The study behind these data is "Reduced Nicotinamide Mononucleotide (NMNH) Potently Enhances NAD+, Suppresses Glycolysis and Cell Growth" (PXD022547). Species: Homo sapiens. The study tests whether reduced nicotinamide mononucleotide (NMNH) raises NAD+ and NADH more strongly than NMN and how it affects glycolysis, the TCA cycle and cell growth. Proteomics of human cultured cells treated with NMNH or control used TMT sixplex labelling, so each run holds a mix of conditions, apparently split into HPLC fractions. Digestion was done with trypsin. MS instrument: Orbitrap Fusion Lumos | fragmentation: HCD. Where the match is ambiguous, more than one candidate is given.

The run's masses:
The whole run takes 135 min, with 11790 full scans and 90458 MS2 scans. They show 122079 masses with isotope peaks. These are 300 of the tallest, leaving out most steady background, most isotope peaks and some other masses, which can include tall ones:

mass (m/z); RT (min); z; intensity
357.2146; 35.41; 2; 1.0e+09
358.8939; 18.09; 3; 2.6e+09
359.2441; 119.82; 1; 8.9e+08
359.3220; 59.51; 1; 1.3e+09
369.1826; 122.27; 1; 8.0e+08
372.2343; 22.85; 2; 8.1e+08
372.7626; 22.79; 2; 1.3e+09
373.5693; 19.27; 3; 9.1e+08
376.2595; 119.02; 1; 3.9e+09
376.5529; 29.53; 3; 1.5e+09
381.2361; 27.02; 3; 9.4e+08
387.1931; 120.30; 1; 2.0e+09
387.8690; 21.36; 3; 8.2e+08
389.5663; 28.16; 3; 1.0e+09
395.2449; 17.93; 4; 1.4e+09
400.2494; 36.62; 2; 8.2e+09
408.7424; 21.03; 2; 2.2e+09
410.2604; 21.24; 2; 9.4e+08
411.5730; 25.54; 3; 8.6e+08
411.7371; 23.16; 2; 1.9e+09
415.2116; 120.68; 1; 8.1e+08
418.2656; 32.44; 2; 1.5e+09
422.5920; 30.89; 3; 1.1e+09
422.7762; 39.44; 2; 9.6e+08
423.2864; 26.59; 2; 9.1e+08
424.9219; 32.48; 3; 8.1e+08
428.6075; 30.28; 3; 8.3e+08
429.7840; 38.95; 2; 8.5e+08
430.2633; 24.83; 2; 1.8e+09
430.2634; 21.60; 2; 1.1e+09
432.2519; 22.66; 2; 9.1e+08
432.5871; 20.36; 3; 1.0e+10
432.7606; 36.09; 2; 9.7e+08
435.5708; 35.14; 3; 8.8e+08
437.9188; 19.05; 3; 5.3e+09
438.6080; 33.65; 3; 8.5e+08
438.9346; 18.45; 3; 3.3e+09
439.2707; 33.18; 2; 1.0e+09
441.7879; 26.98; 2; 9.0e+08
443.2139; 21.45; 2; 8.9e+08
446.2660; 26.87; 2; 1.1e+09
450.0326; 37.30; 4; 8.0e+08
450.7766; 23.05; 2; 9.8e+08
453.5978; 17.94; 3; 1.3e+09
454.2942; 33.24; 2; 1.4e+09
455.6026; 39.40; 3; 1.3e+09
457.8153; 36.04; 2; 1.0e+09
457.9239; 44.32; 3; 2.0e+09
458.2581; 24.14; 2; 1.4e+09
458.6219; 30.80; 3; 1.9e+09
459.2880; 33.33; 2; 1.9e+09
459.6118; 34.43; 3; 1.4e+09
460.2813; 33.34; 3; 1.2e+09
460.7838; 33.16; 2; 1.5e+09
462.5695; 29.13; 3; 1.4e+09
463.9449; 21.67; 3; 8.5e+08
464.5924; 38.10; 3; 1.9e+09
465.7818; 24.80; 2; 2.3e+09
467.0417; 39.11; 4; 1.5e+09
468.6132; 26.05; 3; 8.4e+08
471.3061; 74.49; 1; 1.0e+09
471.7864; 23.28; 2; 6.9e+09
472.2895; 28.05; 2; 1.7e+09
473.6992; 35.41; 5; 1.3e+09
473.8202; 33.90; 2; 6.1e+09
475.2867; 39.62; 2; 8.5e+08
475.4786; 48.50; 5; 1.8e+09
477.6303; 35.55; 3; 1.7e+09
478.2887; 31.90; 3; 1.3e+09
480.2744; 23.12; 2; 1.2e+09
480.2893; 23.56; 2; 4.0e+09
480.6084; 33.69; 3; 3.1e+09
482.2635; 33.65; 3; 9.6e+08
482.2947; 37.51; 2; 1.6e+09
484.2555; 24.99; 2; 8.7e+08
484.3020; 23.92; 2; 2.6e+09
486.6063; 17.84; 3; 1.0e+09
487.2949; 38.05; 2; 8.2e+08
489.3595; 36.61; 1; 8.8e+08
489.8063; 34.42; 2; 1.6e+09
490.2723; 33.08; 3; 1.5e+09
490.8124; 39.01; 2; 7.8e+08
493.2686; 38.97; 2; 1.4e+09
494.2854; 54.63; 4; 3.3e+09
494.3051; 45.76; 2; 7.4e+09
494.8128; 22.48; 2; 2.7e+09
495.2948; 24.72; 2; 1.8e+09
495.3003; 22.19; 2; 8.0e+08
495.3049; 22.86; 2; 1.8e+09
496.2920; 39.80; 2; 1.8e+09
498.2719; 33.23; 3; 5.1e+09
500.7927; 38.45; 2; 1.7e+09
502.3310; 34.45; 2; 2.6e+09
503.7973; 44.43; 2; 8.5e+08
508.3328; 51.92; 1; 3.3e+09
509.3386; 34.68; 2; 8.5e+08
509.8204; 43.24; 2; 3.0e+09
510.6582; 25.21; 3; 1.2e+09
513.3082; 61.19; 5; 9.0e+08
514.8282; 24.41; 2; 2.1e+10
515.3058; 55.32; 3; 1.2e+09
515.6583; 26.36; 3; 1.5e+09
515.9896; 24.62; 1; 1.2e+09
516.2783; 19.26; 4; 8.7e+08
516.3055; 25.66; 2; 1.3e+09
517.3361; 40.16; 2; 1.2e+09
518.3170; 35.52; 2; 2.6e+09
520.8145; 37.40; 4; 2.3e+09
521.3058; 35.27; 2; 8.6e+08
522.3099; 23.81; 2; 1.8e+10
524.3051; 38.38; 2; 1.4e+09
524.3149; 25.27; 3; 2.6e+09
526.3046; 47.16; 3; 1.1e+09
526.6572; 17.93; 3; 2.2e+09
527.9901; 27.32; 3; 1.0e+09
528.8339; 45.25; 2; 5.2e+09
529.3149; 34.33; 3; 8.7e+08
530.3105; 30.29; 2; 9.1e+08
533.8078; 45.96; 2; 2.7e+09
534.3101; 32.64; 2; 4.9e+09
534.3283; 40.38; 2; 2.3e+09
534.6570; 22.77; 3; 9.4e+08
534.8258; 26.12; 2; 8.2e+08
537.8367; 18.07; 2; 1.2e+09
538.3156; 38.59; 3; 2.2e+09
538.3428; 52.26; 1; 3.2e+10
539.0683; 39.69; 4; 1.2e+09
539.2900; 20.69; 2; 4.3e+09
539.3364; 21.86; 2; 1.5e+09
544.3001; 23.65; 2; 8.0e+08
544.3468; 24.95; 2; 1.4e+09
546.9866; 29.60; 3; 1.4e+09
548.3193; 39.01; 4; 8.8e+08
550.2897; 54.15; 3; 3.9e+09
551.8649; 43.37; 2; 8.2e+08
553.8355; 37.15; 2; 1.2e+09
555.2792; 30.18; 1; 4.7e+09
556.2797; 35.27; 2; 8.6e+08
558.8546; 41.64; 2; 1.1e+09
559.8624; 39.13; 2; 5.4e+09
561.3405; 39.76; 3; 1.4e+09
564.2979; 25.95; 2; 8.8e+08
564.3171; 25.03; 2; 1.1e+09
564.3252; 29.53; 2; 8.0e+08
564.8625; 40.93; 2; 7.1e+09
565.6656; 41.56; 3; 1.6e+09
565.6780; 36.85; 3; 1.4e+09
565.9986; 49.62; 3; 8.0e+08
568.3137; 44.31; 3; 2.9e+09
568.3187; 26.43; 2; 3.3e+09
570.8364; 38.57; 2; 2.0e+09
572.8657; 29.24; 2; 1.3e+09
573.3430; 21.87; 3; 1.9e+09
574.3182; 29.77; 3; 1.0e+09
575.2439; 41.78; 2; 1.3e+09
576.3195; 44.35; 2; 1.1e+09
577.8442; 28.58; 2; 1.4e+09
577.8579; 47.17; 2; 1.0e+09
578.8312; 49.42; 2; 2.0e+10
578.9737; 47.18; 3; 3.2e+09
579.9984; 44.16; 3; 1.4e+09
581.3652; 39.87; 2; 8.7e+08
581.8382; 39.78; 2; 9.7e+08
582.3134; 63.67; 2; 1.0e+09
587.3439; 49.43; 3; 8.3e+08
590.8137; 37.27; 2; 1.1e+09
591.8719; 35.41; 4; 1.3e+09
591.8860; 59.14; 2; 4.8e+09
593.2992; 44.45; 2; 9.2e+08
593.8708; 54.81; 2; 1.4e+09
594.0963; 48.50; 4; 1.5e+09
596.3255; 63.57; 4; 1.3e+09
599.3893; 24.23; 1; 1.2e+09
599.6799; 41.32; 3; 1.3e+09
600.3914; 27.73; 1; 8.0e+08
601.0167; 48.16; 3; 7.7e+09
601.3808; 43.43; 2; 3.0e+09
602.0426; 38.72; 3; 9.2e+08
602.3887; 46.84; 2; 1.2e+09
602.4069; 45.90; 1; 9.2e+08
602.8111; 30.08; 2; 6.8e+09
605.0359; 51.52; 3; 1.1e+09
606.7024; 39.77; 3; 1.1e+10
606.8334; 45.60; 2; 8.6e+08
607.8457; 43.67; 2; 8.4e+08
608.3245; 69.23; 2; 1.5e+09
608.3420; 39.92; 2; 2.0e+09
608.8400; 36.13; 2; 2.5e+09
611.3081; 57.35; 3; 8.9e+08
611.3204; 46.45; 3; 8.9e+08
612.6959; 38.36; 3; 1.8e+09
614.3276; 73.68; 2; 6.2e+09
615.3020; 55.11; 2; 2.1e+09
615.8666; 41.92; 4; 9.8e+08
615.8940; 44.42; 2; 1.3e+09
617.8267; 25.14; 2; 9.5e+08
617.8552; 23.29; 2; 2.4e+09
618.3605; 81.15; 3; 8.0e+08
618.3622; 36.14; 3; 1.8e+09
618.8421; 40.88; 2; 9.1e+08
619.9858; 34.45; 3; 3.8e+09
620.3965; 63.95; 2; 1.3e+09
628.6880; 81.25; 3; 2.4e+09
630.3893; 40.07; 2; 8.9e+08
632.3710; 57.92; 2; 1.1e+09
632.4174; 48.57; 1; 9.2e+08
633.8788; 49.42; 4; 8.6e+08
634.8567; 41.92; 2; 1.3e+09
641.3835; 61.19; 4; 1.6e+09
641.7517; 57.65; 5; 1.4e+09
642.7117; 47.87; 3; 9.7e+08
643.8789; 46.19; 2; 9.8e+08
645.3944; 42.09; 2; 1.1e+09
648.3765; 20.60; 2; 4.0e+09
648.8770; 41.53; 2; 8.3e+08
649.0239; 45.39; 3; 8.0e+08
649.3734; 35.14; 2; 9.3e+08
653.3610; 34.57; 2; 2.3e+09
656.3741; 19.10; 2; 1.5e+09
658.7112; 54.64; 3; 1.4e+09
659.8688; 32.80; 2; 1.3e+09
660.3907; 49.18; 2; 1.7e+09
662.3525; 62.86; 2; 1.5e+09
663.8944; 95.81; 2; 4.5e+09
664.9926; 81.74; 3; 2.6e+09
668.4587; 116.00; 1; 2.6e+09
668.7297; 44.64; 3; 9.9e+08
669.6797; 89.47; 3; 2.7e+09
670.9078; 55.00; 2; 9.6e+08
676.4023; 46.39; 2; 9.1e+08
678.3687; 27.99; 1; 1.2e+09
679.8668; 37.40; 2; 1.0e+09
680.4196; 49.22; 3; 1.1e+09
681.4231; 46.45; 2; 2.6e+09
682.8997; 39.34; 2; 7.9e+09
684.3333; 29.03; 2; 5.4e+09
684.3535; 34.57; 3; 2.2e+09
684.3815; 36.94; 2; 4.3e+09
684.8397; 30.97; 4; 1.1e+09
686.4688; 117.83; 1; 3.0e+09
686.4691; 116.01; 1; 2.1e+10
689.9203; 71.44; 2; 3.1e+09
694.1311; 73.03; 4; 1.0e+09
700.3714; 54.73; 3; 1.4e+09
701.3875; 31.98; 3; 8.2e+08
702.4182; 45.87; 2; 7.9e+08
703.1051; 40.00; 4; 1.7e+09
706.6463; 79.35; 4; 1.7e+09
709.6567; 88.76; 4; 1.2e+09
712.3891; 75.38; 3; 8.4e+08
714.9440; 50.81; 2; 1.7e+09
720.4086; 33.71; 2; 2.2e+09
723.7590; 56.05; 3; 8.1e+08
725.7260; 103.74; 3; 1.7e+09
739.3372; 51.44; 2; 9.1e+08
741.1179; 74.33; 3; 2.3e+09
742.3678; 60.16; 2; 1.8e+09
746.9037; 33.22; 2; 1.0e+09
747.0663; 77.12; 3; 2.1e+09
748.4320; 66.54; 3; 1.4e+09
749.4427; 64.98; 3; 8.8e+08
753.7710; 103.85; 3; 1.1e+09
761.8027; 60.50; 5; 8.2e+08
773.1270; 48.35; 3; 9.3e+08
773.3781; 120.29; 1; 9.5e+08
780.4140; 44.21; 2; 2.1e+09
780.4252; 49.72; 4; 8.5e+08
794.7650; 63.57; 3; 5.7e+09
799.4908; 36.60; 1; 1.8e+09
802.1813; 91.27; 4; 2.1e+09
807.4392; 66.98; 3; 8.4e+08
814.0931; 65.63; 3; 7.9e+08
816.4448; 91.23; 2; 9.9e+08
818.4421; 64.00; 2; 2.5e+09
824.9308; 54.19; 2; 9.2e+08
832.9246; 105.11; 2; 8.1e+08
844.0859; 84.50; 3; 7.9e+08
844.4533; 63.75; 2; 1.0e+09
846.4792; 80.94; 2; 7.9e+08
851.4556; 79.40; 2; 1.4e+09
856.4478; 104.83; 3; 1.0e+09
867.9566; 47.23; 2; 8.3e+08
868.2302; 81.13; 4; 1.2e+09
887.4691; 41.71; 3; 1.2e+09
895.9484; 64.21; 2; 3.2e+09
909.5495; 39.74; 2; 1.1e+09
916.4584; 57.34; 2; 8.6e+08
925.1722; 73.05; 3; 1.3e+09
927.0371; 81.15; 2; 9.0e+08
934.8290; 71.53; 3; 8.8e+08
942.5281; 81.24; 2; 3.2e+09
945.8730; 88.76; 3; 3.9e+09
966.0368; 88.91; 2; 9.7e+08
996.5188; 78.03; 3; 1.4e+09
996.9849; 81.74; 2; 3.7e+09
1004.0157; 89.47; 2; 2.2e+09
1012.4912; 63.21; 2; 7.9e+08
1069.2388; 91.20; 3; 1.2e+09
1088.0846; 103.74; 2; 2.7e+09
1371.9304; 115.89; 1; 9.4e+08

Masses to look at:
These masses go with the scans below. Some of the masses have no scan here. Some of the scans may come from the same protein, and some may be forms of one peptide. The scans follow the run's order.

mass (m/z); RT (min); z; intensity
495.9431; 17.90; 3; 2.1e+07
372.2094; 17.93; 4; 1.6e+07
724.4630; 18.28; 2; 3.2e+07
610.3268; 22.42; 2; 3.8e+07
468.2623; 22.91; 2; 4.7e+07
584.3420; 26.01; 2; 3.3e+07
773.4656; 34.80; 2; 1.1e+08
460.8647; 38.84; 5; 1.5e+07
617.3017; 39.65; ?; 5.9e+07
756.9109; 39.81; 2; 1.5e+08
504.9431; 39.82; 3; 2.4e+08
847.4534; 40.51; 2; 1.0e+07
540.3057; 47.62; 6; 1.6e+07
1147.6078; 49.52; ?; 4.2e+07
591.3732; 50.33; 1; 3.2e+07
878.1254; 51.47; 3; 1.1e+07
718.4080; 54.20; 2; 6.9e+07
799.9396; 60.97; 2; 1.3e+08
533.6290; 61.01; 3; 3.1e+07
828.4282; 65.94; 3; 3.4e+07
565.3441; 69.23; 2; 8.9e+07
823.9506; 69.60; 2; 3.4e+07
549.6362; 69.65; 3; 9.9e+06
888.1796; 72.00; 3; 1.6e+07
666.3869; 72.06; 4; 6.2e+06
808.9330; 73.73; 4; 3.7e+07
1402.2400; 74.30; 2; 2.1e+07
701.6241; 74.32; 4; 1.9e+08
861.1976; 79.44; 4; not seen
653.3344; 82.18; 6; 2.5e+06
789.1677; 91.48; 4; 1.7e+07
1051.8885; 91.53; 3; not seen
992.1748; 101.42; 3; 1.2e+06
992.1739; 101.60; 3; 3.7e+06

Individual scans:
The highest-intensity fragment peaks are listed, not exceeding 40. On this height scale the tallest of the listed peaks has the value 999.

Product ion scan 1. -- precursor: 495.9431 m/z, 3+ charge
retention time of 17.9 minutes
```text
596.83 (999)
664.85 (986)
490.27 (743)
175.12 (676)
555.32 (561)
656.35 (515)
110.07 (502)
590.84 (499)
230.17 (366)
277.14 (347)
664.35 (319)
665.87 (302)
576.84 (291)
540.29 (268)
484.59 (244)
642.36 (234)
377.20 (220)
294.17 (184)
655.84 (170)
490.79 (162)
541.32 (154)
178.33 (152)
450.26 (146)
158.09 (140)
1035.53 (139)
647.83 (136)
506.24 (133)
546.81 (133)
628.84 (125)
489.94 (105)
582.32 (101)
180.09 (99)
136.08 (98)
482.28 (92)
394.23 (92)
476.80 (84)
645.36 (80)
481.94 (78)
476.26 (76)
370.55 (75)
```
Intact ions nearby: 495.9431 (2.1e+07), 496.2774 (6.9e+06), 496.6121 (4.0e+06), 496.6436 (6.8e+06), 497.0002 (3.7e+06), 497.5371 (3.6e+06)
What each peak is: 110.07 [imm H], 158.09 [y1-NH3], 175.12 [y1], 230.17 [whole tag], 277.14 [b2-NH3], 294.17 [b2], 377.20 [y3], 450.26 [y9^3], 482.28 [b6-NH3^2], 489.94 [parent-H2O^3], 490.27 [parent-NH3^3], 490.79 [b6^2], 506.24 [y4], 540.29 [y7^2], 546.81 [b7-NH3^2], 555.32 [b7^2], 582.32 [b8-NH3^2], 590.84 [b8^2], 596.83 [y8^2]
Match: HRISK[TMT6plex]EEAMR
Confidence in the match: high
Other candidates: none

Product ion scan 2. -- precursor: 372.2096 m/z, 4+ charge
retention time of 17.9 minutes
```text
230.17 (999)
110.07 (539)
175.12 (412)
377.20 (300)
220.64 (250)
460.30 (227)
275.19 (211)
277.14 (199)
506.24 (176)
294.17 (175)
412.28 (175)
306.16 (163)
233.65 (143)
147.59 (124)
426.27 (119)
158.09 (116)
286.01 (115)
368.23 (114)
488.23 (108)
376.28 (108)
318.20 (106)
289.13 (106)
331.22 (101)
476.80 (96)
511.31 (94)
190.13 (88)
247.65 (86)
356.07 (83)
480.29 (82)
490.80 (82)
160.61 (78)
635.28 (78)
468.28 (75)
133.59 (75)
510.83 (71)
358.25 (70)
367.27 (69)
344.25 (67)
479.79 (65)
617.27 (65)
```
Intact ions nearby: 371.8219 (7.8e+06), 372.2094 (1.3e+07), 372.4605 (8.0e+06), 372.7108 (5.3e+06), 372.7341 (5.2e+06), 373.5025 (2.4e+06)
Same neutral mass as scan 1, in a different charge state and at about the same time. Shared peaks include scan 1's b2, b6^2, y1, y3 and y4.
What each peak is: 110.07 [imm H], 147.59 [b2^2], 158.09 [y1-NH3], 175.12 [y1], 230.17 [whole tag], 247.65 [b4^2], 277.14 [b2-NH3], 289.13 [y2-NH3], 294.17 [b2], 306.16 [y2], 377.20 [y3], 426.27 [b5^2], 488.23 [y4-H2O], 490.80 [b6^2], 506.24 [y4], 617.27 [y5-H2O], 635.28 [y5]
Match: HRISK[TMT6plex]EEAMR
Confidence in the match: high
Other candidates: none

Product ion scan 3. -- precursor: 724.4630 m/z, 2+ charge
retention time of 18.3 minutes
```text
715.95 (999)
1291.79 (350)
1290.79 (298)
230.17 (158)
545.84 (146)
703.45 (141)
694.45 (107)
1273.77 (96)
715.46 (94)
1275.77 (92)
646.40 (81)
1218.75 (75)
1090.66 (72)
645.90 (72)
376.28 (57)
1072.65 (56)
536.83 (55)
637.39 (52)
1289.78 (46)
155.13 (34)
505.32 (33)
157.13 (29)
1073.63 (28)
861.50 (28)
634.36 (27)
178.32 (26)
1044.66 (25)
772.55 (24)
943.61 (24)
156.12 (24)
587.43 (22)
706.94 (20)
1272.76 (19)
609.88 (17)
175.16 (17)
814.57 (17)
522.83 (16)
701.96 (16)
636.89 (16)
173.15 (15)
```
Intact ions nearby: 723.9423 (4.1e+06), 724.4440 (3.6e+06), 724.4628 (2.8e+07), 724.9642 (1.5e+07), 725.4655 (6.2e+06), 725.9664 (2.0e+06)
What each peak is: none made
Match: unassigned

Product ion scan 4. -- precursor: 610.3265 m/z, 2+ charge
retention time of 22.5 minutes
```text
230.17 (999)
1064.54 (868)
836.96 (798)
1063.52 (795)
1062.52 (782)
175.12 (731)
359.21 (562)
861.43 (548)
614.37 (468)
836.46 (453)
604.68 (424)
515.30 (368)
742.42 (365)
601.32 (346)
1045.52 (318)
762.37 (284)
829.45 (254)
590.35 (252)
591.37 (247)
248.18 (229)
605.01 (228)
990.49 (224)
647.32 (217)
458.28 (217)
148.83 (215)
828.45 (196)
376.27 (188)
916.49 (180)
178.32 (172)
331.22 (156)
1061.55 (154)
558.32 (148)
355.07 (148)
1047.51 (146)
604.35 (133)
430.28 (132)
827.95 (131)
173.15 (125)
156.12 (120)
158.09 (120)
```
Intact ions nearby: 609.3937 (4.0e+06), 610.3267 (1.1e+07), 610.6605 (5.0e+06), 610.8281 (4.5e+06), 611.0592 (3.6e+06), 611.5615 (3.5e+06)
What each peak is: 158.09 [y1-NH3], 175.12 [y1], 230.17 [whole tag], 331.22 [a1], 359.21 [b1], 430.28 [a2], 458.28 [b2], 515.30 [b3], 601.32 [parent-H2O^2], 614.37 [b4], 742.42 [b5], 762.37 [y7], 829.45 [b6], 861.43 [y8], 916.49 [b7], 1045.52 [b8]
Match: [TMT6plex]-EVGVQSSER
Confidence in the match: high
Other candidates: none

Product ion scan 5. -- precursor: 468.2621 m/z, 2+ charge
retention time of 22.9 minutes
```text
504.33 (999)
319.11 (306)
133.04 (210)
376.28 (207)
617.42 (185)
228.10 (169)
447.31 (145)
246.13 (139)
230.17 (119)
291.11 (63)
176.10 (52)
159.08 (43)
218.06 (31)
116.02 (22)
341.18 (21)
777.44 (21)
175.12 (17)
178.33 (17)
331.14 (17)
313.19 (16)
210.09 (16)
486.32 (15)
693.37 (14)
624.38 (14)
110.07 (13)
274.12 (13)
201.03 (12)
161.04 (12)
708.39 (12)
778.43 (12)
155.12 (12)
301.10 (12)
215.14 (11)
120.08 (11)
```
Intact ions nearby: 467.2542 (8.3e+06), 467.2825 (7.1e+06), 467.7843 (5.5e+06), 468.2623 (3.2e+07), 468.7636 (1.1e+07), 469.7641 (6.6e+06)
What each peak is: 133.04 [imm C(cam)], 159.08 [b2], 218.06 [int. GC[Carbamidomethyl]], 230.17 [whole tag], 246.13 [int. C[Carbamidomethyl]I-CO], 274.12 [int. C[Carbamidomethyl]I], 291.11 [a3], 301.10 [b3-H2O], 319.11 [b3], 331.14 [int. GC[Carbamidomethyl]I], 376.28 [y1], 447.31 [y2], 486.32 [y3-H2O], 504.33 [y3], 617.42 [y4], 777.44 [y5]
Match: TGC[Carbamidomethyl]IGAK[TMT6plex]
Confidence in the match: high
Other candidates: none

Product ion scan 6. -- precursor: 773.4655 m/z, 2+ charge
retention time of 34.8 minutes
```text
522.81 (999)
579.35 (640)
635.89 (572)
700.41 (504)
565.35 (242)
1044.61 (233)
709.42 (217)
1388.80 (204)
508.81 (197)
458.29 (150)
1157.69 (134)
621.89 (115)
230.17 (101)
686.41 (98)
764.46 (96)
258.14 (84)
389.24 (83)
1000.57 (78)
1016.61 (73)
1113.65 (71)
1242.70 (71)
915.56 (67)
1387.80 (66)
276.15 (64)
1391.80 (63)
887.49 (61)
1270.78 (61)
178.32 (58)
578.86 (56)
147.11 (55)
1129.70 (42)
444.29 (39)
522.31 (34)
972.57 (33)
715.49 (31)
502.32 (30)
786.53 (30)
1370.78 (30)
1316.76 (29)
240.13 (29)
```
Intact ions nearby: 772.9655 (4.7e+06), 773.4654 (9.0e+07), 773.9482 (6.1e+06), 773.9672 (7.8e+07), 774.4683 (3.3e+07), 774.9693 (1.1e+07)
What each peak is: 230.17 [whole tag], 686.41 [b5], 764.46 [parent-H2O^2]
Match: GAK[TMT6plex]AEEILEK[TMT6plex]
Confidence in the match: low
Other candidates: none

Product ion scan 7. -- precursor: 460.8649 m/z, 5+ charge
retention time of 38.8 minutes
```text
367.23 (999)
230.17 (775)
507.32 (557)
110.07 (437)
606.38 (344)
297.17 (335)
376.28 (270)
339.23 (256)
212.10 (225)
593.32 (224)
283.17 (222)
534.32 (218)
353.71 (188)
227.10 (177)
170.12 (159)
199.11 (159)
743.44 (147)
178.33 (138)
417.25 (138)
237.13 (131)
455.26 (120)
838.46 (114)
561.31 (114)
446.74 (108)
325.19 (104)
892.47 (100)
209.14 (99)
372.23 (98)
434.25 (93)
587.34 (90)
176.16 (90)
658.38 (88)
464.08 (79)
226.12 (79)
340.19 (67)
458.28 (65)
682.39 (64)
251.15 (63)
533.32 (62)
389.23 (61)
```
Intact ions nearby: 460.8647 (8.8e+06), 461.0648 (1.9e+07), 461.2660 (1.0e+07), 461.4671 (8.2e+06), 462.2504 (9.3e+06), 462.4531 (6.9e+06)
What each peak is: 110.07 [imm H], 230.17 [whole tag], 325.19 [int. PNL], 340.19 [int. PEL], 372.23 [y4^2], 376.28 [y1], 507.32 [y2], 534.32 [y7^2], 561.31 [int. PNLHV], 587.34 [int. DK[TMT6plex]N], 606.38 [y3], 743.44 [y4]
Match: HPELADK[TMT6plex]NVPNLHVMK[TMT6plex]
Confidence in the match: fairly high
Other candidates: none

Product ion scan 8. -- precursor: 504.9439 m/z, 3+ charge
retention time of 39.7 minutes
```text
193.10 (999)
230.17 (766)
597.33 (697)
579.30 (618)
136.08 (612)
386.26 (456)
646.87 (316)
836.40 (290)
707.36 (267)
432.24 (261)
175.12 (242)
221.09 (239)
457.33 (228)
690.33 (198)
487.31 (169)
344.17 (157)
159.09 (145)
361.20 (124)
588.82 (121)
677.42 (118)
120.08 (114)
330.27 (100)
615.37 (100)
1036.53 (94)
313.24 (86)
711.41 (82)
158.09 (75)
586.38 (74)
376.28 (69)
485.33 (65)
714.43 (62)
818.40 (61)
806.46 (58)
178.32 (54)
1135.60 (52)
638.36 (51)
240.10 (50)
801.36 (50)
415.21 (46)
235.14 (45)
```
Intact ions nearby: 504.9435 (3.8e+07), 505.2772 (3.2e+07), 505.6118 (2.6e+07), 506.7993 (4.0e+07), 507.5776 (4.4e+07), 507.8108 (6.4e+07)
What each peak is: 120.08 [imm F], 136.08 [imm Y], 158.09 [y1-NH3], 159.09 [imm W], 175.12 [y1], 193.10 [a2], 221.09 [b2], 230.17 [whole tag], 344.17 [y2-NH3], 361.20 [y2], 415.21 [y3-NH3], 432.24 [y3], 457.33 [int. VK[TMT6plex]], 487.31 [int. K[TMT6plex]E], 579.30 [y4], 586.38 [int. VK[TMT6plex]E], 588.82 [y7-NH3^2], 597.33 [y7^2], 615.37 [int. K[TMT6plex]EQ], 638.36 [y8-NH3^2], 646.87 [y8^2], 677.42 [b4], 690.33 [y5-NH3], 707.36 [y5], 714.43 [int. VK[TMT6plex]EQ], 806.46 [b5], 818.40 [y6-H2O], 836.40 [y6], 1135.60 [b8-NH3]
Match: GYVK[TMT6plex]EQFAWR
Confidence in the match: high
Other candidates: none

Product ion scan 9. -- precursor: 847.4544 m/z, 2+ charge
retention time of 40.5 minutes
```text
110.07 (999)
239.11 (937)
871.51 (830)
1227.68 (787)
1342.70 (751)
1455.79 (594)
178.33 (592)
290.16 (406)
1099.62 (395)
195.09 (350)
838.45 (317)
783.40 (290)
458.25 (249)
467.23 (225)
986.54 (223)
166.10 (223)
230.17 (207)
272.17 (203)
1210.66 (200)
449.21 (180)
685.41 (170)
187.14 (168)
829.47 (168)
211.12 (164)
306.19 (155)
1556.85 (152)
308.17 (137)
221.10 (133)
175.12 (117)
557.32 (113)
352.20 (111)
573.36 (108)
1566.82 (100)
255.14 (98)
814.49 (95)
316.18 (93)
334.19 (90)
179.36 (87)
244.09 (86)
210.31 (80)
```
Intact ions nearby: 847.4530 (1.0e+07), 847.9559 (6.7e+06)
What each peak is: none made
Match: no reliable match

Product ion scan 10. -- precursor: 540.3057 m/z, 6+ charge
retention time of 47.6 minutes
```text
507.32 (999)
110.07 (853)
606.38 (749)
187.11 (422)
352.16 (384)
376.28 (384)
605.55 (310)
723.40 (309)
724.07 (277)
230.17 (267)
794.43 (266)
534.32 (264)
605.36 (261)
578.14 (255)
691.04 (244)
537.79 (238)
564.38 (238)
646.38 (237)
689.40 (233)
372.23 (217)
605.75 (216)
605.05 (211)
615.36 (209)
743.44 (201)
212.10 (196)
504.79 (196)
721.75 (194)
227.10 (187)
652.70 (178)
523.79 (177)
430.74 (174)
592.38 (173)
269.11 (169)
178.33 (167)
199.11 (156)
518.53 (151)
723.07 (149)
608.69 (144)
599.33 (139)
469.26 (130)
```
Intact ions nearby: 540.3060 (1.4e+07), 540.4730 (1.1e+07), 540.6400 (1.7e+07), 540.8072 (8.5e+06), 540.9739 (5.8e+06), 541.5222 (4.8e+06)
Compared with scan 7, the neutral mass is about 936.50 Da heavier. Recurring here: that scan's y1, y2, y3, y4, y4^2 and y7^2.
What each peak is: 110.07 [imm H], 187.11 [a2], 199.11 [int. PE-CO], 212.10 [int. PN], 227.10 [int. PE], 230.17 [whole tag], 269.11 [int. HM], 352.16 [b3], 372.23 [y4^2], 376.28 [y1], 469.26 [b6^2], 507.32 [y2], 534.32 [y7^2], 537.79 [b7^2], 592.38 [int. PK[TMT6plex]H], 606.38 [y3], 608.69 [y12^3], 646.38 [y13^3], 689.40 [y14^3], 691.04 [b14^3], 721.75 [y15^3], 724.07 [b15^3], 743.44 [y4], 794.43 [b17^3]
Match: DVHMPK[TMT6plex]HPELADK[TMT6plex]NVPNLHVMK[TMT6plex]
Confidence in the match: high
Other candidates: none

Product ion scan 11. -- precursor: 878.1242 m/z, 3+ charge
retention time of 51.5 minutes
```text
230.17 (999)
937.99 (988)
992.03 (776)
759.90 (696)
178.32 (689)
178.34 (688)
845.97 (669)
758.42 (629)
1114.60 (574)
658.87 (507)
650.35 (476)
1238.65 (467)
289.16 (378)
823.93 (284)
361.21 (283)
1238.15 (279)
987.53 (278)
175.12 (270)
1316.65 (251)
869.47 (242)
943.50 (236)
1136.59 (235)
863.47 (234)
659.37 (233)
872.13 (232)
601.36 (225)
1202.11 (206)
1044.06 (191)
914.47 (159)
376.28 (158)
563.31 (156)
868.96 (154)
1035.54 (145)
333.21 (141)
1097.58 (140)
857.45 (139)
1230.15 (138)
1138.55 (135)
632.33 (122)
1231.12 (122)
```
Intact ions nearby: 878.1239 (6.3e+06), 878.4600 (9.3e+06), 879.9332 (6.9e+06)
What each peak is: 175.12 [y1], 230.17 [whole tag], 289.16 [y2], 333.21 [a1], 361.21 [b1], 563.31 [b3], 601.36 [b7^2], 632.33 [b4-H2O], 650.35 [b4], 658.87 [b8^2], 758.42 [y6], 759.90 [b10^2], 823.93 [b11^2], 869.47 [int. PPK[TMT6plex]DSD], 872.13 [parent-H2O^3], 937.99 [b13^2], 943.50 [y14^2], 987.53 [b14^2], 992.03 [y15^2], 1035.54 [y16^2], 1044.06 [b15^2], 1097.58 [y9-NH3], 1114.60 [y9], 1136.59 [y18^2], 1316.65 [y11]
Match: [TMT6plex]-MTTSPPK[TMT6plex]DSDQLDVIQENR
Confidence in the match: high
Other candidates: none

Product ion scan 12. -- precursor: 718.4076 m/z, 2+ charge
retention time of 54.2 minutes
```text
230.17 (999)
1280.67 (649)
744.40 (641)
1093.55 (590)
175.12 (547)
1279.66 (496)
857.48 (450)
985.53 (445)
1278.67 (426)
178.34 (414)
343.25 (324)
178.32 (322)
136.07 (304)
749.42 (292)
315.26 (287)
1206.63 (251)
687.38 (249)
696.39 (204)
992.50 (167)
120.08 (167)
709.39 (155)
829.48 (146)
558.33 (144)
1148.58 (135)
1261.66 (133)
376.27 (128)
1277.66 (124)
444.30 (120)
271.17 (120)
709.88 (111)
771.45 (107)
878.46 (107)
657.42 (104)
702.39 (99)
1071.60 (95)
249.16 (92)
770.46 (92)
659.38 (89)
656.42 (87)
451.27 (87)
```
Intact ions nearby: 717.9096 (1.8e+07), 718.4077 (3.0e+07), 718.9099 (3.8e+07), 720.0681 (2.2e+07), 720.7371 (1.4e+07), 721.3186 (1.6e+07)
What each peak is: 136.07 [imm Y], 175.12 [y1], 230.17 [whole tag], 271.17 [y2-NH3], 315.26 [a1], 343.25 [b1], 444.30 [b2], 451.27 [y3], 558.33 [b3], 659.38 [a4], 687.38 [b4], 709.39 [parent-H2O^2], 709.88 [parent-NH3^2], 744.40 [b5], 749.42 [y6], 829.48 [a6], 857.48 [b6], 878.46 [y7], 985.53 [b7], 992.50 [y8], 1093.55 [y9], 1148.58 [b8], 1261.66 [b9]
Match: [TMT6plex]-LTNEGIQYLR
Confidence in the match: high
Other candidates: none

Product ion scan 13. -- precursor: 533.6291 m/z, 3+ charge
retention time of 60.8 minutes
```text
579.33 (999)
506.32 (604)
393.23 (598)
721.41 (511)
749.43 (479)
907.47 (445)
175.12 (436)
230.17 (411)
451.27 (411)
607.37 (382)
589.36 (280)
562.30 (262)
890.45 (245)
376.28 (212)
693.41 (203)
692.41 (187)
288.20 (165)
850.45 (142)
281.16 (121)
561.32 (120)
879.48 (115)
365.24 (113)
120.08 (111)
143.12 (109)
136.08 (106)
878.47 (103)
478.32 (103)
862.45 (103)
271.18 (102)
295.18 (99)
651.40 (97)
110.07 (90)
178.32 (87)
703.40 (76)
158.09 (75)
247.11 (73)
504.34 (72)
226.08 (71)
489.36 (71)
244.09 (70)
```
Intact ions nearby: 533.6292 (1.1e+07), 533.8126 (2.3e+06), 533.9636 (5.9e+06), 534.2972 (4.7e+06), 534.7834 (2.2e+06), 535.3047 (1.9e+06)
Relative to scan 12, the neutral mass is about 163.06 Da heavier. Recurring here: scan 12's y1, y3, y6 and y7. Moved by the same mass: scan 12's b1 to 506.32 (b2 here), b2 to 607.37 (b3 here), b3 to 721.41 (b4 here), b4 to 850.45 (b5 here), b5 to 907.47 (b6 here).
What each peak is: 136.08 [imm Y], 158.09 [y1-NH3], 175.12 [y1], 226.08 [int. NE-H2O], 230.17 [whole tag], 244.09 [int. NE], 271.18 [y2-NH3], 288.20 [y2], 365.24 [a1], 393.23 [b1], 451.27 [y3], 478.32 [a2], 506.32 [b2], 561.32 [y4-H2O], 562.30 [y4-NH3], 579.33 [y4], 589.36 [b3-H2O], 607.37 [b3], 692.41 [y5], 693.41 [a4], 703.40 [b4-H2O], 721.41 [b4], 749.43 [y6], 850.45 [b5], 878.47 [y7], 879.48 [a6], 890.45 [b6-NH3], 907.47 [b6]
Match: [TMT6plex]-YLTNEGIQYLR
Confidence in the match: high
Other candidates: none

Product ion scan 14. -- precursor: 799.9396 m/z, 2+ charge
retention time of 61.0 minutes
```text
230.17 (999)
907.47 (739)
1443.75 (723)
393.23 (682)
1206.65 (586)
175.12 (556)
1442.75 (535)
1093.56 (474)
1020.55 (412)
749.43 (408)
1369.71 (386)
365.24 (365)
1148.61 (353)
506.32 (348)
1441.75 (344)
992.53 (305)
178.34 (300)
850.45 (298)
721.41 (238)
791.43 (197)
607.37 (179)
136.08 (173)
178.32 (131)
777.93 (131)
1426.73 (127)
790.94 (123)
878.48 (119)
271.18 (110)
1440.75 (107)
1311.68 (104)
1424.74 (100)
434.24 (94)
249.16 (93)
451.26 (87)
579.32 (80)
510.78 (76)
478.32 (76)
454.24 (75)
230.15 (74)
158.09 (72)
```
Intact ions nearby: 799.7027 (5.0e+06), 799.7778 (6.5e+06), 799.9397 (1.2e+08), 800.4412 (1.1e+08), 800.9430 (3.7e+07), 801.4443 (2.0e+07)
The same neutral mass as scan 13, at another charge and at about the same time. Recurring here: scan 13's b4, b5, b6, y1, y3, y4, y6 and y7.
What each peak is: 136.08 [imm Y], 158.09 [y1-NH3], 175.12 [y1], 230.17 [whole tag], 271.18 [y2-NH3], 365.24 [a1], 393.23 [b1], 434.24 [y3-NH3], 451.26 [y3], 478.32 [a2], 506.32 [b2], 579.32 [y4], 607.37 [b3], 721.41 [b4], 749.43 [y6], 790.94 [parent-H2O^2], 791.43 [parent-NH3^2], 850.45 [b5], 878.48 [y7], 907.47 [b6], 1020.55 [b7], 1093.56 [y9], 1148.61 [b8], 1206.65 [y10], 1311.68 [b9], 1424.74 [b10]
Match: [TMT6plex]-YLTNEGIQYLR
Confidence in the match: high
Other candidates: none

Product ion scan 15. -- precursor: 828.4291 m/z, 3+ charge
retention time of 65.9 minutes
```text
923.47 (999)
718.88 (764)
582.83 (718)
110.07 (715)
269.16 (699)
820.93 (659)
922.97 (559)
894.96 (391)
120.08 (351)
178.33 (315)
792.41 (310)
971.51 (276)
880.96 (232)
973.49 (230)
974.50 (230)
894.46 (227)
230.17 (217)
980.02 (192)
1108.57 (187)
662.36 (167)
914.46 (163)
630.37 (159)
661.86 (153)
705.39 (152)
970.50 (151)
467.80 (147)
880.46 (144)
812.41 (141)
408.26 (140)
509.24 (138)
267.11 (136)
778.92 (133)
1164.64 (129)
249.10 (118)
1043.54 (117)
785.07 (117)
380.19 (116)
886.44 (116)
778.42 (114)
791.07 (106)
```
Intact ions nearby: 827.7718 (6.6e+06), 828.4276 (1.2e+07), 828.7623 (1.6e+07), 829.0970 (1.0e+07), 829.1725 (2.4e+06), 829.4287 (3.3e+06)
What each peak is: 110.07 [imm H], 120.08 [imm F], 230.17 [whole tag], 249.10 [int. EH-H2O], 267.11 [int. EH], 269.16 [y2], 380.19 [y3-H2O], 408.26 [b3^2], 509.24 [y4-NH3], 582.83 [b6^2], 661.86 [b8^2], 662.36 [b8^2 13C], 718.88 [b9^2], 792.41 [b10^2], 812.41 [b11-NH3^2], 820.93 [b11^2], 894.46 [b12^2], 894.96 [b12^2 13C], 914.46 [b13-NH3^2], 922.97 [b13^2], 923.47 [b13^2 13C], 970.50 [b14-H2O^2], 1043.54 [b15^2], 1164.64 [b6]
Match: [TMT6plex]-K[TMT6plex]NNFSDTGNFGFGIQEHI
Confidence in the match: high
Other candidates: none

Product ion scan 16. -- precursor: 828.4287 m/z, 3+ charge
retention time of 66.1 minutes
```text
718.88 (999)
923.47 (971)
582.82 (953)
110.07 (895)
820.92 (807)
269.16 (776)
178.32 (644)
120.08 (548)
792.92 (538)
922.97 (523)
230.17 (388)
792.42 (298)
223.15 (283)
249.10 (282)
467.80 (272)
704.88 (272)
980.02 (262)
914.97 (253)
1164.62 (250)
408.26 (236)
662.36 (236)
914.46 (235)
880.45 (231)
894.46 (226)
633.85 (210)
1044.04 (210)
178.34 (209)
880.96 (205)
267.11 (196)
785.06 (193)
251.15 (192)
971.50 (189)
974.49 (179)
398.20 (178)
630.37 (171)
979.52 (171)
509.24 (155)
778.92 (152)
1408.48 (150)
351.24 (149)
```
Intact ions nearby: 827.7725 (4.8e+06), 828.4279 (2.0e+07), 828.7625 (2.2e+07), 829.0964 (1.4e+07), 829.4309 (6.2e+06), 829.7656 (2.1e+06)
Same precursor as scan 15 and at about the same time. Recurring here: scan 15's b3^2, b6^2, b9^2, b10^2, b11^2, b12^2, b13^2 and y2.
What each peak is: 110.07 [imm H], 120.08 [imm F], 230.17 [whole tag], 249.10 [int. EH-H2O], 251.15 [y2-H2O], 267.11 [int. EH], 269.16 [y2], 351.24 [b2^2], 398.20 [y3], 408.26 [b3^2], 509.24 [y4-NH3], 582.82 [b6^2], 718.88 [b9^2], 792.42 [b10^2], 792.92 [b10^2 13C], 820.92 [b11^2], 894.46 [b12^2], 914.46 [b13-NH3^2], 922.97 [b13^2], 923.47 [b13^2 13C], 979.52 [b14^2], 980.02 [b14^2 13C]
Match: [TMT6plex]-K[TMT6plex]NNFSDTGNFGFGIQEHI
Confidence in the match: high
Other candidates: none

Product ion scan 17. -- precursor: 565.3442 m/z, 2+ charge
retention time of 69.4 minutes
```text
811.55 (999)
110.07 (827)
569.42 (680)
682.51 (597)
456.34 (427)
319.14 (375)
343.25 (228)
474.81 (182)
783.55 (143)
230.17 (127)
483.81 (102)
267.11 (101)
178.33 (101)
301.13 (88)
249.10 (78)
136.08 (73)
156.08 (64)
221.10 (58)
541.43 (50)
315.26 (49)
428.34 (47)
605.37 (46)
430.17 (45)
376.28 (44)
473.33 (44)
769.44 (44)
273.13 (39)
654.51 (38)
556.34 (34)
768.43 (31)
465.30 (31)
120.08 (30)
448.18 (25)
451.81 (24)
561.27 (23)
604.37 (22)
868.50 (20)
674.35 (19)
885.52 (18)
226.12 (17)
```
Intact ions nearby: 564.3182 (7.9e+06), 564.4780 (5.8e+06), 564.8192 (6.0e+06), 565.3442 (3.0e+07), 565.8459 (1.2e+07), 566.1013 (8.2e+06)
What each peak is: 110.07 [imm H], 136.08 [imm Y], 230.17 [whole tag], 249.10 [int. EH-H2O], 267.11 [int. EH], 301.13 [y2-H2O], 315.26 [a1], 319.14 [y2], 343.25 [b1], 428.34 [a2], 430.17 [y3-H2O], 448.18 [y3], 456.34 [b2], 474.81 [b6^2], 541.43 [a3], 556.34 [parent-H2O^2], 561.27 [y4], 569.42 [b3], 654.51 [a4], 674.35 [y5], 682.51 [b4], 783.55 [a5], 811.55 [b5]
Match: [TMT6plex]-LIILEHY
Confidence in the match: high
Other candidates: none

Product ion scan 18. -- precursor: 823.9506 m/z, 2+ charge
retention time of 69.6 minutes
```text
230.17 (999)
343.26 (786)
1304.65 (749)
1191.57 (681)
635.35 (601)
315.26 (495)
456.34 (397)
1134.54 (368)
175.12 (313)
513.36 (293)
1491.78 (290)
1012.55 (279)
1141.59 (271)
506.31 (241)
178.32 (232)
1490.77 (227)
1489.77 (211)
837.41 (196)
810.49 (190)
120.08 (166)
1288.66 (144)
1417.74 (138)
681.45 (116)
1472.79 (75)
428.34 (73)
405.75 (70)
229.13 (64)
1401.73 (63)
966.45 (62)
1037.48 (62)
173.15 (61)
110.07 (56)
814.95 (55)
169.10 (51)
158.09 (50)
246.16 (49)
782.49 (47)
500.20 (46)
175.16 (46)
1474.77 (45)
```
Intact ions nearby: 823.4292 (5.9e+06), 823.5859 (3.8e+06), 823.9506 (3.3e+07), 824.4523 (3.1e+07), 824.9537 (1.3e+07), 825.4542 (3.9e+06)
What each peak is: 120.08 [imm F], 158.09 [y1-NH3], 169.10 [int. PA], 175.12 [y1], 229.13 [y2-NH3], 230.17 [whole tag], 246.16 [y2], 315.26 [a1], 343.26 [b1], 428.34 [a2], 456.34 [b2], 500.20 [int. PAESD], 506.31 [y4], 513.36 [b3], 635.35 [y5], 681.45 [b5], 810.49 [b6], 814.95 [parent-H2O^2], 837.41 [y7], 966.45 [y8], 1012.55 [b8], 1037.48 [y9], 1134.54 [y10], 1141.59 [b9], 1191.57 [y11], 1288.66 [b10], 1304.65 [y12], 1401.73 [b11], 1472.79 [b12]
Match: [TMT6plex]-ILGPAESDEFLAR
Confidence in the match: high
Other candidates: none

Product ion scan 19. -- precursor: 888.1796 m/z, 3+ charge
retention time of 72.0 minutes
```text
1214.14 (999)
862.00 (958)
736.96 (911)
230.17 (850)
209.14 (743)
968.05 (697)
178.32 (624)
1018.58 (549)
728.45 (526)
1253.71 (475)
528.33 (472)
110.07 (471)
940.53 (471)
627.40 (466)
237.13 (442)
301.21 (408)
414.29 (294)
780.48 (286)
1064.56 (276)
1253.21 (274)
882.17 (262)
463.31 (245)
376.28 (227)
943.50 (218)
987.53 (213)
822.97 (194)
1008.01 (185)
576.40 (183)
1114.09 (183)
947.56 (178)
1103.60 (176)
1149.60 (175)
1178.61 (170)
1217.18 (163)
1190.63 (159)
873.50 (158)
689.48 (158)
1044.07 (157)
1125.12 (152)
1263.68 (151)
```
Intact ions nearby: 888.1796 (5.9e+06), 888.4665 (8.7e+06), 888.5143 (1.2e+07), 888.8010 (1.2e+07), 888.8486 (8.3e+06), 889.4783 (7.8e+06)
What each peak is: 230.17 [whole tag], 301.21 [b1], 376.28 [y1], 414.29 [b2], 463.31 [y2], 528.33 [b3], 576.40 [y3], 627.40 [b4], 689.48 [y4], 728.45 [b5], 736.96 [y9^2], 780.48 [y10^2], 822.97 [b11^2], 862.00 [y11^2], 882.17 [parent-H2O^3], 940.53 [b7], 947.56 [y6], 968.05 [y13^2], 987.53 [b14^2], 1044.07 [b15^2], 1103.60 [b8], 1125.12 [y16^2], 1190.63 [b9]
Match: [TMT6plex]-ALNVTPDYSPK[TMT6plex]AEELLSK[TMT6plex]
Confidence in the match: high
Other candidates: none

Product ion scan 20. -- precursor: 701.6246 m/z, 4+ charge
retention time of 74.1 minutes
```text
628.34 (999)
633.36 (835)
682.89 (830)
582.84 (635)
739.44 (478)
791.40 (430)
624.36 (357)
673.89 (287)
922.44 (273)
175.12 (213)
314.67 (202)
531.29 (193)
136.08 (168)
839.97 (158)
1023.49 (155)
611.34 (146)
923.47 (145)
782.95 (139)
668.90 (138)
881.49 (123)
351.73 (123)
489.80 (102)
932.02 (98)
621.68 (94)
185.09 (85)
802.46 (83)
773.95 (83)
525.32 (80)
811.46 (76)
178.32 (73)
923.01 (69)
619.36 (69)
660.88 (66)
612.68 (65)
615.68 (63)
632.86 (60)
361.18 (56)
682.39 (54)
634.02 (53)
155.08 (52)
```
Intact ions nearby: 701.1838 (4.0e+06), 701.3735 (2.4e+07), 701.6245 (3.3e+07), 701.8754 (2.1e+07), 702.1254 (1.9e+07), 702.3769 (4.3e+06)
What each peak is: 136.08 [imm Y], 155.08 [int. PG], 175.12 [y1], 314.67 [y6^2], 351.73 [b2^2], 361.18 [y3], 489.80 [b4^2], 525.32 [b5^2], 531.29 [y5], 624.36 [b7-NH3^2], 628.34 [y6], 673.89 [b8-NH3^2], 773.95 [b10-NH3^2], 791.40 [y7], 802.46 [b11-NH3^2]
Match: [TMT6plex]-K[TMT6plex]DLYANTVLSGGSTM[Oxidation]YPGIADR
Confidence in the match: fairly high
Other candidates: none

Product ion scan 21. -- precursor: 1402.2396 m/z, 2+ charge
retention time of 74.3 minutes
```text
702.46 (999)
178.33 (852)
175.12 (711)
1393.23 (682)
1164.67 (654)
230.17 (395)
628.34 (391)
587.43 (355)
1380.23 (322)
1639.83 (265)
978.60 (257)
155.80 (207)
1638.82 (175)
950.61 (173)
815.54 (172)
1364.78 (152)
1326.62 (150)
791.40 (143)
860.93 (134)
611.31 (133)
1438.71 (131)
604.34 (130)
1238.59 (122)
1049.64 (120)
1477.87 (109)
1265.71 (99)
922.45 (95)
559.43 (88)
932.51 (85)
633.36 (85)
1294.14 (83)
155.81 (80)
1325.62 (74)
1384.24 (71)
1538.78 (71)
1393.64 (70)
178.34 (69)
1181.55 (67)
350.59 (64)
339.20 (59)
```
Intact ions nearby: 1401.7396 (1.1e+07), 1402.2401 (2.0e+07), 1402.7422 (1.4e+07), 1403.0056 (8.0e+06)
Same neutral mass as scan 20, at another charge and at about the same time. Shared peaks include that scan's y1, y6 and y7.
What each peak is: 175.12 [y1], 230.17 [whole tag], 339.20 [int. PGIA], 559.43 [a1], 587.43 [b1], 611.31 [y6-NH3], 628.34 [y6], 702.46 [b2], 791.40 [y7], 815.54 [b3], 950.61 [a4], 978.60 [b4], 1049.64 [b5], 1393.23 [parent-H2O^2]
Match: [TMT6plex]-K[TMT6plex]DLYANTVLSGGSTM[Oxidation]YPGIADR
Confidence in the match: fairly high
Other candidates: none

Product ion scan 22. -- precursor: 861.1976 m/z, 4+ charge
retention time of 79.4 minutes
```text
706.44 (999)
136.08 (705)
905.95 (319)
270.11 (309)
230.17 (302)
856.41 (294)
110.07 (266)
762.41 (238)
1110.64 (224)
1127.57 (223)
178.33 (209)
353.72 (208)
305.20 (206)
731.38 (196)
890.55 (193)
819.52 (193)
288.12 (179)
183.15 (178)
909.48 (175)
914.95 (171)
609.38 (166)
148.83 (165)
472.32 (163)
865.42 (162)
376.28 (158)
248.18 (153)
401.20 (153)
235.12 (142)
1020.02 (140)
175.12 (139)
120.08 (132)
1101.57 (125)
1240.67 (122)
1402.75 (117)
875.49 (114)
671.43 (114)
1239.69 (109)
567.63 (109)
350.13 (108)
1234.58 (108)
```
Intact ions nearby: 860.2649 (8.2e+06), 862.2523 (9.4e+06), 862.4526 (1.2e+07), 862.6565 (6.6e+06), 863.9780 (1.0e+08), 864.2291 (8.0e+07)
What each peak is: 110.07 [imm H], 136.08 [imm Y], 175.12 [y1], 230.17 [whole tag], 235.12 [int. PH], 305.20 [y5^2], 350.13 [int. YEG], 353.72 [y6^2], 472.32 [y4], 609.38 [y5], 706.44 [y6], 819.52 [y7], 856.41 [b15-H2O^2], 865.42 [b15^2], 890.55 [y8], 914.95 [b16^2], 1020.02 [b18^2], 1101.57 [b19^2], 1110.64 [y10], 1239.69 [y11], 1402.75 [y12]
Match: [TMT6plex]-TTGIVM[Oxidation]DSGDGVTHIVPIYEGYALPHAILR as its M+1 isotope
Confidence in the match: fairly high
Other candidates: none

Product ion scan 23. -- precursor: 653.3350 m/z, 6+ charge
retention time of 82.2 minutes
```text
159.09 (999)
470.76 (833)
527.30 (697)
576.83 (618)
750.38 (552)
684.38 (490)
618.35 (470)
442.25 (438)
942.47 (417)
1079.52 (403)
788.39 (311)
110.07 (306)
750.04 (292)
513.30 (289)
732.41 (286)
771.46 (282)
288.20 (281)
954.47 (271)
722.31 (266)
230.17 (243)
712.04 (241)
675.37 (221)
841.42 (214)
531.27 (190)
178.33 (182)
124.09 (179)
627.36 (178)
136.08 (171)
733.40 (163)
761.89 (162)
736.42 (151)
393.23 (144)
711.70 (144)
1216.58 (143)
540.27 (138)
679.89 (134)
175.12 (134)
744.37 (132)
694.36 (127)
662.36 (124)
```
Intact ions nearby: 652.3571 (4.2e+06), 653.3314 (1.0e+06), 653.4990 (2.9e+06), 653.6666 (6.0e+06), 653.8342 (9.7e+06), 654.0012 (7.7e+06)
What each peak is: 110.07 [imm H], 136.08 [imm Y], 159.09 [imm W], 175.12 [y1], 230.17 [whole tag], 288.20 [y2], 393.23 [b1], 540.27 [y8^2], 618.35 [int. MEK[TMT6plex]], 694.36 [y5], 732.41 [b4], 841.42 [y6], 942.47 [y7], 1079.52 [y8]
Match: [TMT6plex]-YPIEHGVVTNWDDMEK[TMT6plex]IWYHTFYNELR as its M+1 isotope
Confidence in the match: fairly high
Other candidates: none

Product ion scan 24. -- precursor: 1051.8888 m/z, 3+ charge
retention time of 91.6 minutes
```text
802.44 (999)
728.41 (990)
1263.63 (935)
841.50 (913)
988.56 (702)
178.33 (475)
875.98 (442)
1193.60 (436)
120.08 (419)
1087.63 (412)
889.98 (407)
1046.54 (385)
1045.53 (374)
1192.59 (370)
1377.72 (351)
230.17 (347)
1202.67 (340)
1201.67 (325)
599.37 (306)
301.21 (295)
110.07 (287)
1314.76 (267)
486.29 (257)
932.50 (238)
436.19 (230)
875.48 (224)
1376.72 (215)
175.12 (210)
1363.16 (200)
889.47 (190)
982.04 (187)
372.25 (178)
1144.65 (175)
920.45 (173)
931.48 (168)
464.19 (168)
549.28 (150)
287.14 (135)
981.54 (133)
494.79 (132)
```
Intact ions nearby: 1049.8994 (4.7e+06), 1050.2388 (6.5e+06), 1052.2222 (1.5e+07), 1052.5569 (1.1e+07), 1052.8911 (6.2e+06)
What each peak is: 110.07 [imm H], 120.08 [imm F], 175.12 [y1], 230.17 [whole tag], 301.21 [b1], 372.25 [b2], 486.29 [b4], 599.37 [b5], 728.41 [b6], 802.44 [y8], 841.50 [b7], 889.47 [b17^2], 920.45 [y18^2], 931.48 [y9], 981.54 [b19^2], 982.04 [b19^2 13C], 988.56 [b8], 1045.53 [y10], 1046.54 [y10 13C], 1087.63 [b9], 1144.65 [b10], 1192.59 [y11], 1193.60 [y11 13C], 1201.67 [b11], 1202.67 [b11 13C], 1263.63 [y12], 1314.76 [b12], 1376.72 [y13], 1377.72 [y13 13C]
Match: [TMT6plex]-AAGGIELFVGGIGPDGHIAFNEPGSSLVSR
Confidence in the match: high
Other candidates: none

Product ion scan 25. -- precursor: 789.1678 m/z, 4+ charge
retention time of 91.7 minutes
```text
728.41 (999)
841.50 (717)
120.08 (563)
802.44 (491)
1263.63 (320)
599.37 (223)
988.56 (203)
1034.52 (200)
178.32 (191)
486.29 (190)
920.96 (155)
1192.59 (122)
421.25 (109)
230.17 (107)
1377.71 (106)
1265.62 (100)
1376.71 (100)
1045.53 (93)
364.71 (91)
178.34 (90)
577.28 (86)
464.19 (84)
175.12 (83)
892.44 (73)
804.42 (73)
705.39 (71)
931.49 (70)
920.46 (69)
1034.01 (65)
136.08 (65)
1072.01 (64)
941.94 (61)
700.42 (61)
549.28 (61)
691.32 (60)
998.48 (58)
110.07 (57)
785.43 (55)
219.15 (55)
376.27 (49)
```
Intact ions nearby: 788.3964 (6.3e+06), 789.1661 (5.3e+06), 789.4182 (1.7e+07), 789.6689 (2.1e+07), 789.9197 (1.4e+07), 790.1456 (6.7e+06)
Same neutral mass as scan 24, in a different charge state and at about the same time. Shared peaks include scan 24's y1, y8, y9, y10, y11, y12, y13 and y18^2.
What each peak is: 110.07 [imm H], 120.08 [imm F], 175.12 [y1], 230.17 [whole tag], 486.29 [b4], 599.37 [b5], 700.42 [a6], 705.39 [y7], 728.41 [b6], 785.43 [y8-NH3], 802.44 [y8], 841.50 [b7], 920.46 [y18^2], 931.49 [y9], 988.56 [b8], 1034.01 [y21^2], 1045.53 [y10], 1192.59 [y11], 1263.63 [y12], 1376.71 [y13], 1377.71 [y13 13C]
Match: [TMT6plex]-AAGGIELFVGGIGPDGHIAFNEPGSSLVSR
Confidence in the match: high
Other candidates: none

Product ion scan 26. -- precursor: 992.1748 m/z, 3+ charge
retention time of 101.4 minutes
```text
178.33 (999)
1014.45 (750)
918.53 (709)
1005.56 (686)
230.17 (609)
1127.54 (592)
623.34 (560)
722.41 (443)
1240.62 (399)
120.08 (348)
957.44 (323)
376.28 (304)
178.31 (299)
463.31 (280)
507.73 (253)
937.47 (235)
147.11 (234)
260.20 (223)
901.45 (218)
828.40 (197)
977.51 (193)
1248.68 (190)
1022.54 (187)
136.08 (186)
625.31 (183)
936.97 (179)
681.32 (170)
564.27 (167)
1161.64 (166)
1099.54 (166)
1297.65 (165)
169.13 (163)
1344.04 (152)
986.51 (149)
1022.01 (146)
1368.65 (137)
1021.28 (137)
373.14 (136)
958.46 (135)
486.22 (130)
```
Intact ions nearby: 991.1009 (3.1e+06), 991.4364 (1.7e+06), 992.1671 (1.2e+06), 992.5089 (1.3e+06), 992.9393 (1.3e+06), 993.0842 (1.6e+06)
What each peak is: 120.08 [imm F], 230.17 [whole tag], 373.14 [int. GAED], 376.28 [y1], 463.31 [y2], 623.34 [y3], 681.32 [b4], 722.41 [y4], 828.40 [b5], 918.53 [y6], 957.44 [b6], 1005.56 [y7], 1014.45 [b7], 1099.54 [a8], 1127.54 [b8], 1161.64 [y9], 1240.62 [b9], 1248.68 [y10], 1297.65 [b10]
Match: [TMT6plex]-SC[Carbamidomethyl]FGFEGLLGAEDLSGVSPVVC[Carbamidomethyl]SK[TMT6plex] as its M+1 isotope
Confidence in the match: high
Other candidates: none

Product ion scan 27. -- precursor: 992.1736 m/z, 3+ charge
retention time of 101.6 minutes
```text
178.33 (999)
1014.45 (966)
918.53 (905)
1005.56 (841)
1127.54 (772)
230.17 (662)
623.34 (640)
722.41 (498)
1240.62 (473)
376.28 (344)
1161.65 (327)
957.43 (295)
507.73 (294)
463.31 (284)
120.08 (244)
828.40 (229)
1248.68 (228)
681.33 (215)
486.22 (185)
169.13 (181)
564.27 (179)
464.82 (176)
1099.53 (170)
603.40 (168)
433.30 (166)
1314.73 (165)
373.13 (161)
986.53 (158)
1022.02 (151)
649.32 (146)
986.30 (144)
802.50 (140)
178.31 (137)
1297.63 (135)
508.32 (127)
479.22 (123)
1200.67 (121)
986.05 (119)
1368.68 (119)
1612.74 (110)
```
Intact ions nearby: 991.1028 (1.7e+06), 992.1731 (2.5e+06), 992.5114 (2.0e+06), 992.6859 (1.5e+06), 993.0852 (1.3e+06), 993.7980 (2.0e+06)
What each peak is: 120.08 [imm F], 230.17 [whole tag], 373.13 [int. GAED], 376.28 [y1], 463.31 [y2], 623.34 [y3], 681.33 [b4], 722.41 [y4], 828.40 [b5], 918.53 [y6], 957.43 [b6], 1005.56 [y7], 1014.45 [b7], 1127.54 [b8], 1161.65 [y9], 1240.62 [b9], 1248.68 [y10], 1368.68 [b11], 1612.74 [b13]
Match: [TMT6plex]-SC[Carbamidomethyl]FGFEGLLGAEDLSGVSPVVC[Carbamidomethyl]SK[TMT6plex] as its M+1 isotope
Confidence in the match: high
Other candidates: none

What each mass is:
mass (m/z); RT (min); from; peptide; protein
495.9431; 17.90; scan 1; HRISK[TMT6plex]EEAMR; RPL11
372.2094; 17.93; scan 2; HRISK[TMT6plex]EEAMR; RPL11
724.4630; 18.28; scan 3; not assigned; -
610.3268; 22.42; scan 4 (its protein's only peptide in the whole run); [TMT6plex]-EVGVQSSER; NSRP1 (rests on one peptide)
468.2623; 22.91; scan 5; TGC[Carbamidomethyl]IGAK[TMT6plex]; RPL11
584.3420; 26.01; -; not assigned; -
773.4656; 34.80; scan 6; GAK[TMT6plex]AEEILEK[TMT6plex] (only a guess); RPL11, if the peptide is right
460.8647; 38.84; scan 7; HPELADK[TMT6plex]NVPNLHVMK[TMT6plex]; RPS10 (or a close relative)
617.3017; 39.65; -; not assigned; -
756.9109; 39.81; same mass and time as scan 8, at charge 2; GYVK[TMT6plex]EQFAWR; RPS10
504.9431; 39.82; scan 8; GYVK[TMT6plex]EQFAWR; RPS10
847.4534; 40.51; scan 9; not assigned; -
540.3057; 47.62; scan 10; DVHMPK[TMT6plex]HPELADK[TMT6plex]NVPNLHVMK[TMT6plex]; RPS10 (or a close relative)
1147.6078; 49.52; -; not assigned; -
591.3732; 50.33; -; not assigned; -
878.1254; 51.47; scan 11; [TMT6plex]-MTTSPPK[TMT6plex]DSDQLDVIQENR; UBR4
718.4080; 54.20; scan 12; [TMT6plex]-LTNEGIQYLR; RPS10
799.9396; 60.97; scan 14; [TMT6plex]-YLTNEGIQYLR; RPS10
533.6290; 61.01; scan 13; [TMT6plex]-YLTNEGIQYLR; RPS10
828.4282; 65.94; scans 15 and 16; [TMT6plex]-K[TMT6plex]NNFSDTGNFGFGIQEHI; RPL11
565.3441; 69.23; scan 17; [TMT6plex]-LIILEHY; GNPDA1
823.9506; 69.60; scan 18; [TMT6plex]-ILGPAESDEFLAR; UBR4
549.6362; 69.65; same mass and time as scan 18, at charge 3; [TMT6plex]-ILGPAESDEFLAR; UBR4
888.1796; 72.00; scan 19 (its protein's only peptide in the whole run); [TMT6plex]-ALNVTPDYSPK[TMT6plex]AEELLSK[TMT6plex]; TTC5 (rests on one peptide)
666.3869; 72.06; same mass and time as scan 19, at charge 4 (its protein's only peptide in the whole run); [TMT6plex]-ALNVTPDYSPK[TMT6plex]AEELLSK[TMT6plex]; TTC5 (rests on one peptide)
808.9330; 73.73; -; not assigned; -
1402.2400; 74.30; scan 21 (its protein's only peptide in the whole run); [TMT6plex]-K[TMT6plex]DLYANTVLSGGSTM[Oxidation]YPGIADR; ACTBL2 (rests on one peptide)
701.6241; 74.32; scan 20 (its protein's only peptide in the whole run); [TMT6plex]-K[TMT6plex]DLYANTVLSGGSTM[Oxidation]YPGIADR; ACTBL2 (rests on one peptide)
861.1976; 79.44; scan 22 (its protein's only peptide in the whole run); [TMT6plex]-TTGIVM[Oxidation]DSGDGVTHIVPIYEGYALPHAILR as its M+1 isotope; ACTBL2 (rests on one peptide)
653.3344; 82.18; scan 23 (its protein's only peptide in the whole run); [TMT6plex]-YPIEHGVVTNWDDMEK[TMT6plex]IWYHTFYNELR as its M+1 isotope; ACTBL2 (rests on one peptide)
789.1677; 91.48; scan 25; [TMT6plex]-AAGGIELFVGGIGPDGHIAFNEPGSSLVSR; GNPDA1
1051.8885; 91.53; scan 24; [TMT6plex]-AAGGIELFVGGIGPDGHIAFNEPGSSLVSR; GNPDA1
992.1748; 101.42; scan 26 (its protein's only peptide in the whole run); [TMT6plex]-SC[Carbamidomethyl]FGFEGLLGAEDLSGVSPVVC[Carbamidomethyl]SK[TMT6plex] as its M+1 isotope; CDCA5 (rests on one peptide)
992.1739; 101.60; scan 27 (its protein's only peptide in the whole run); [TMT6plex]-SC[Carbamidomethyl]FGFEGLLGAEDLSGVSPVVC[Carbamidomethyl]SK[TMT6plex] as its M+1 isotope; CDCA5 (rests on one peptide)

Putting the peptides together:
- Scans 1, 2, 5, 15 and 16: 3 peptides of Large ribosomal subunit protein uL5 (RPL11, P62913). These scans cover residues 96-113 and 148-164 of its 178 residues. Scan 6 may belong here too.
- Scans 7, 8, 10, 12, 13 and 14: 5 peptides of Small ribosomal subunit protein eS10 (RPS10, P46783). These scans cover residues 26-47, 56-65 and 70-80 of its 165 residues. 2 of the peptides could also come from a close relative.
- Scans 11 and 18: 2 peptides of E3 ubiquitin-protein ligase UBR4 (UBR4, Q5T4S7). These scans cover residues 1337-1349 and 1471-1489 of its 5183 residues.
- Scans 17, 24 and 25: 2 peptides of Glucosamine-6-phosphate deaminase 1 (GNPDA1, P46926). These scans cover residues 3-9 and 127-156 of its 289 residues.
- Scans 20, 21, 22 and 23: 3 peptides of Beta-actin-like protein 2 (ACTBL2, Q562R1). These scans cover residues 70-96, 149-178 and 292-313 of its 376 residues.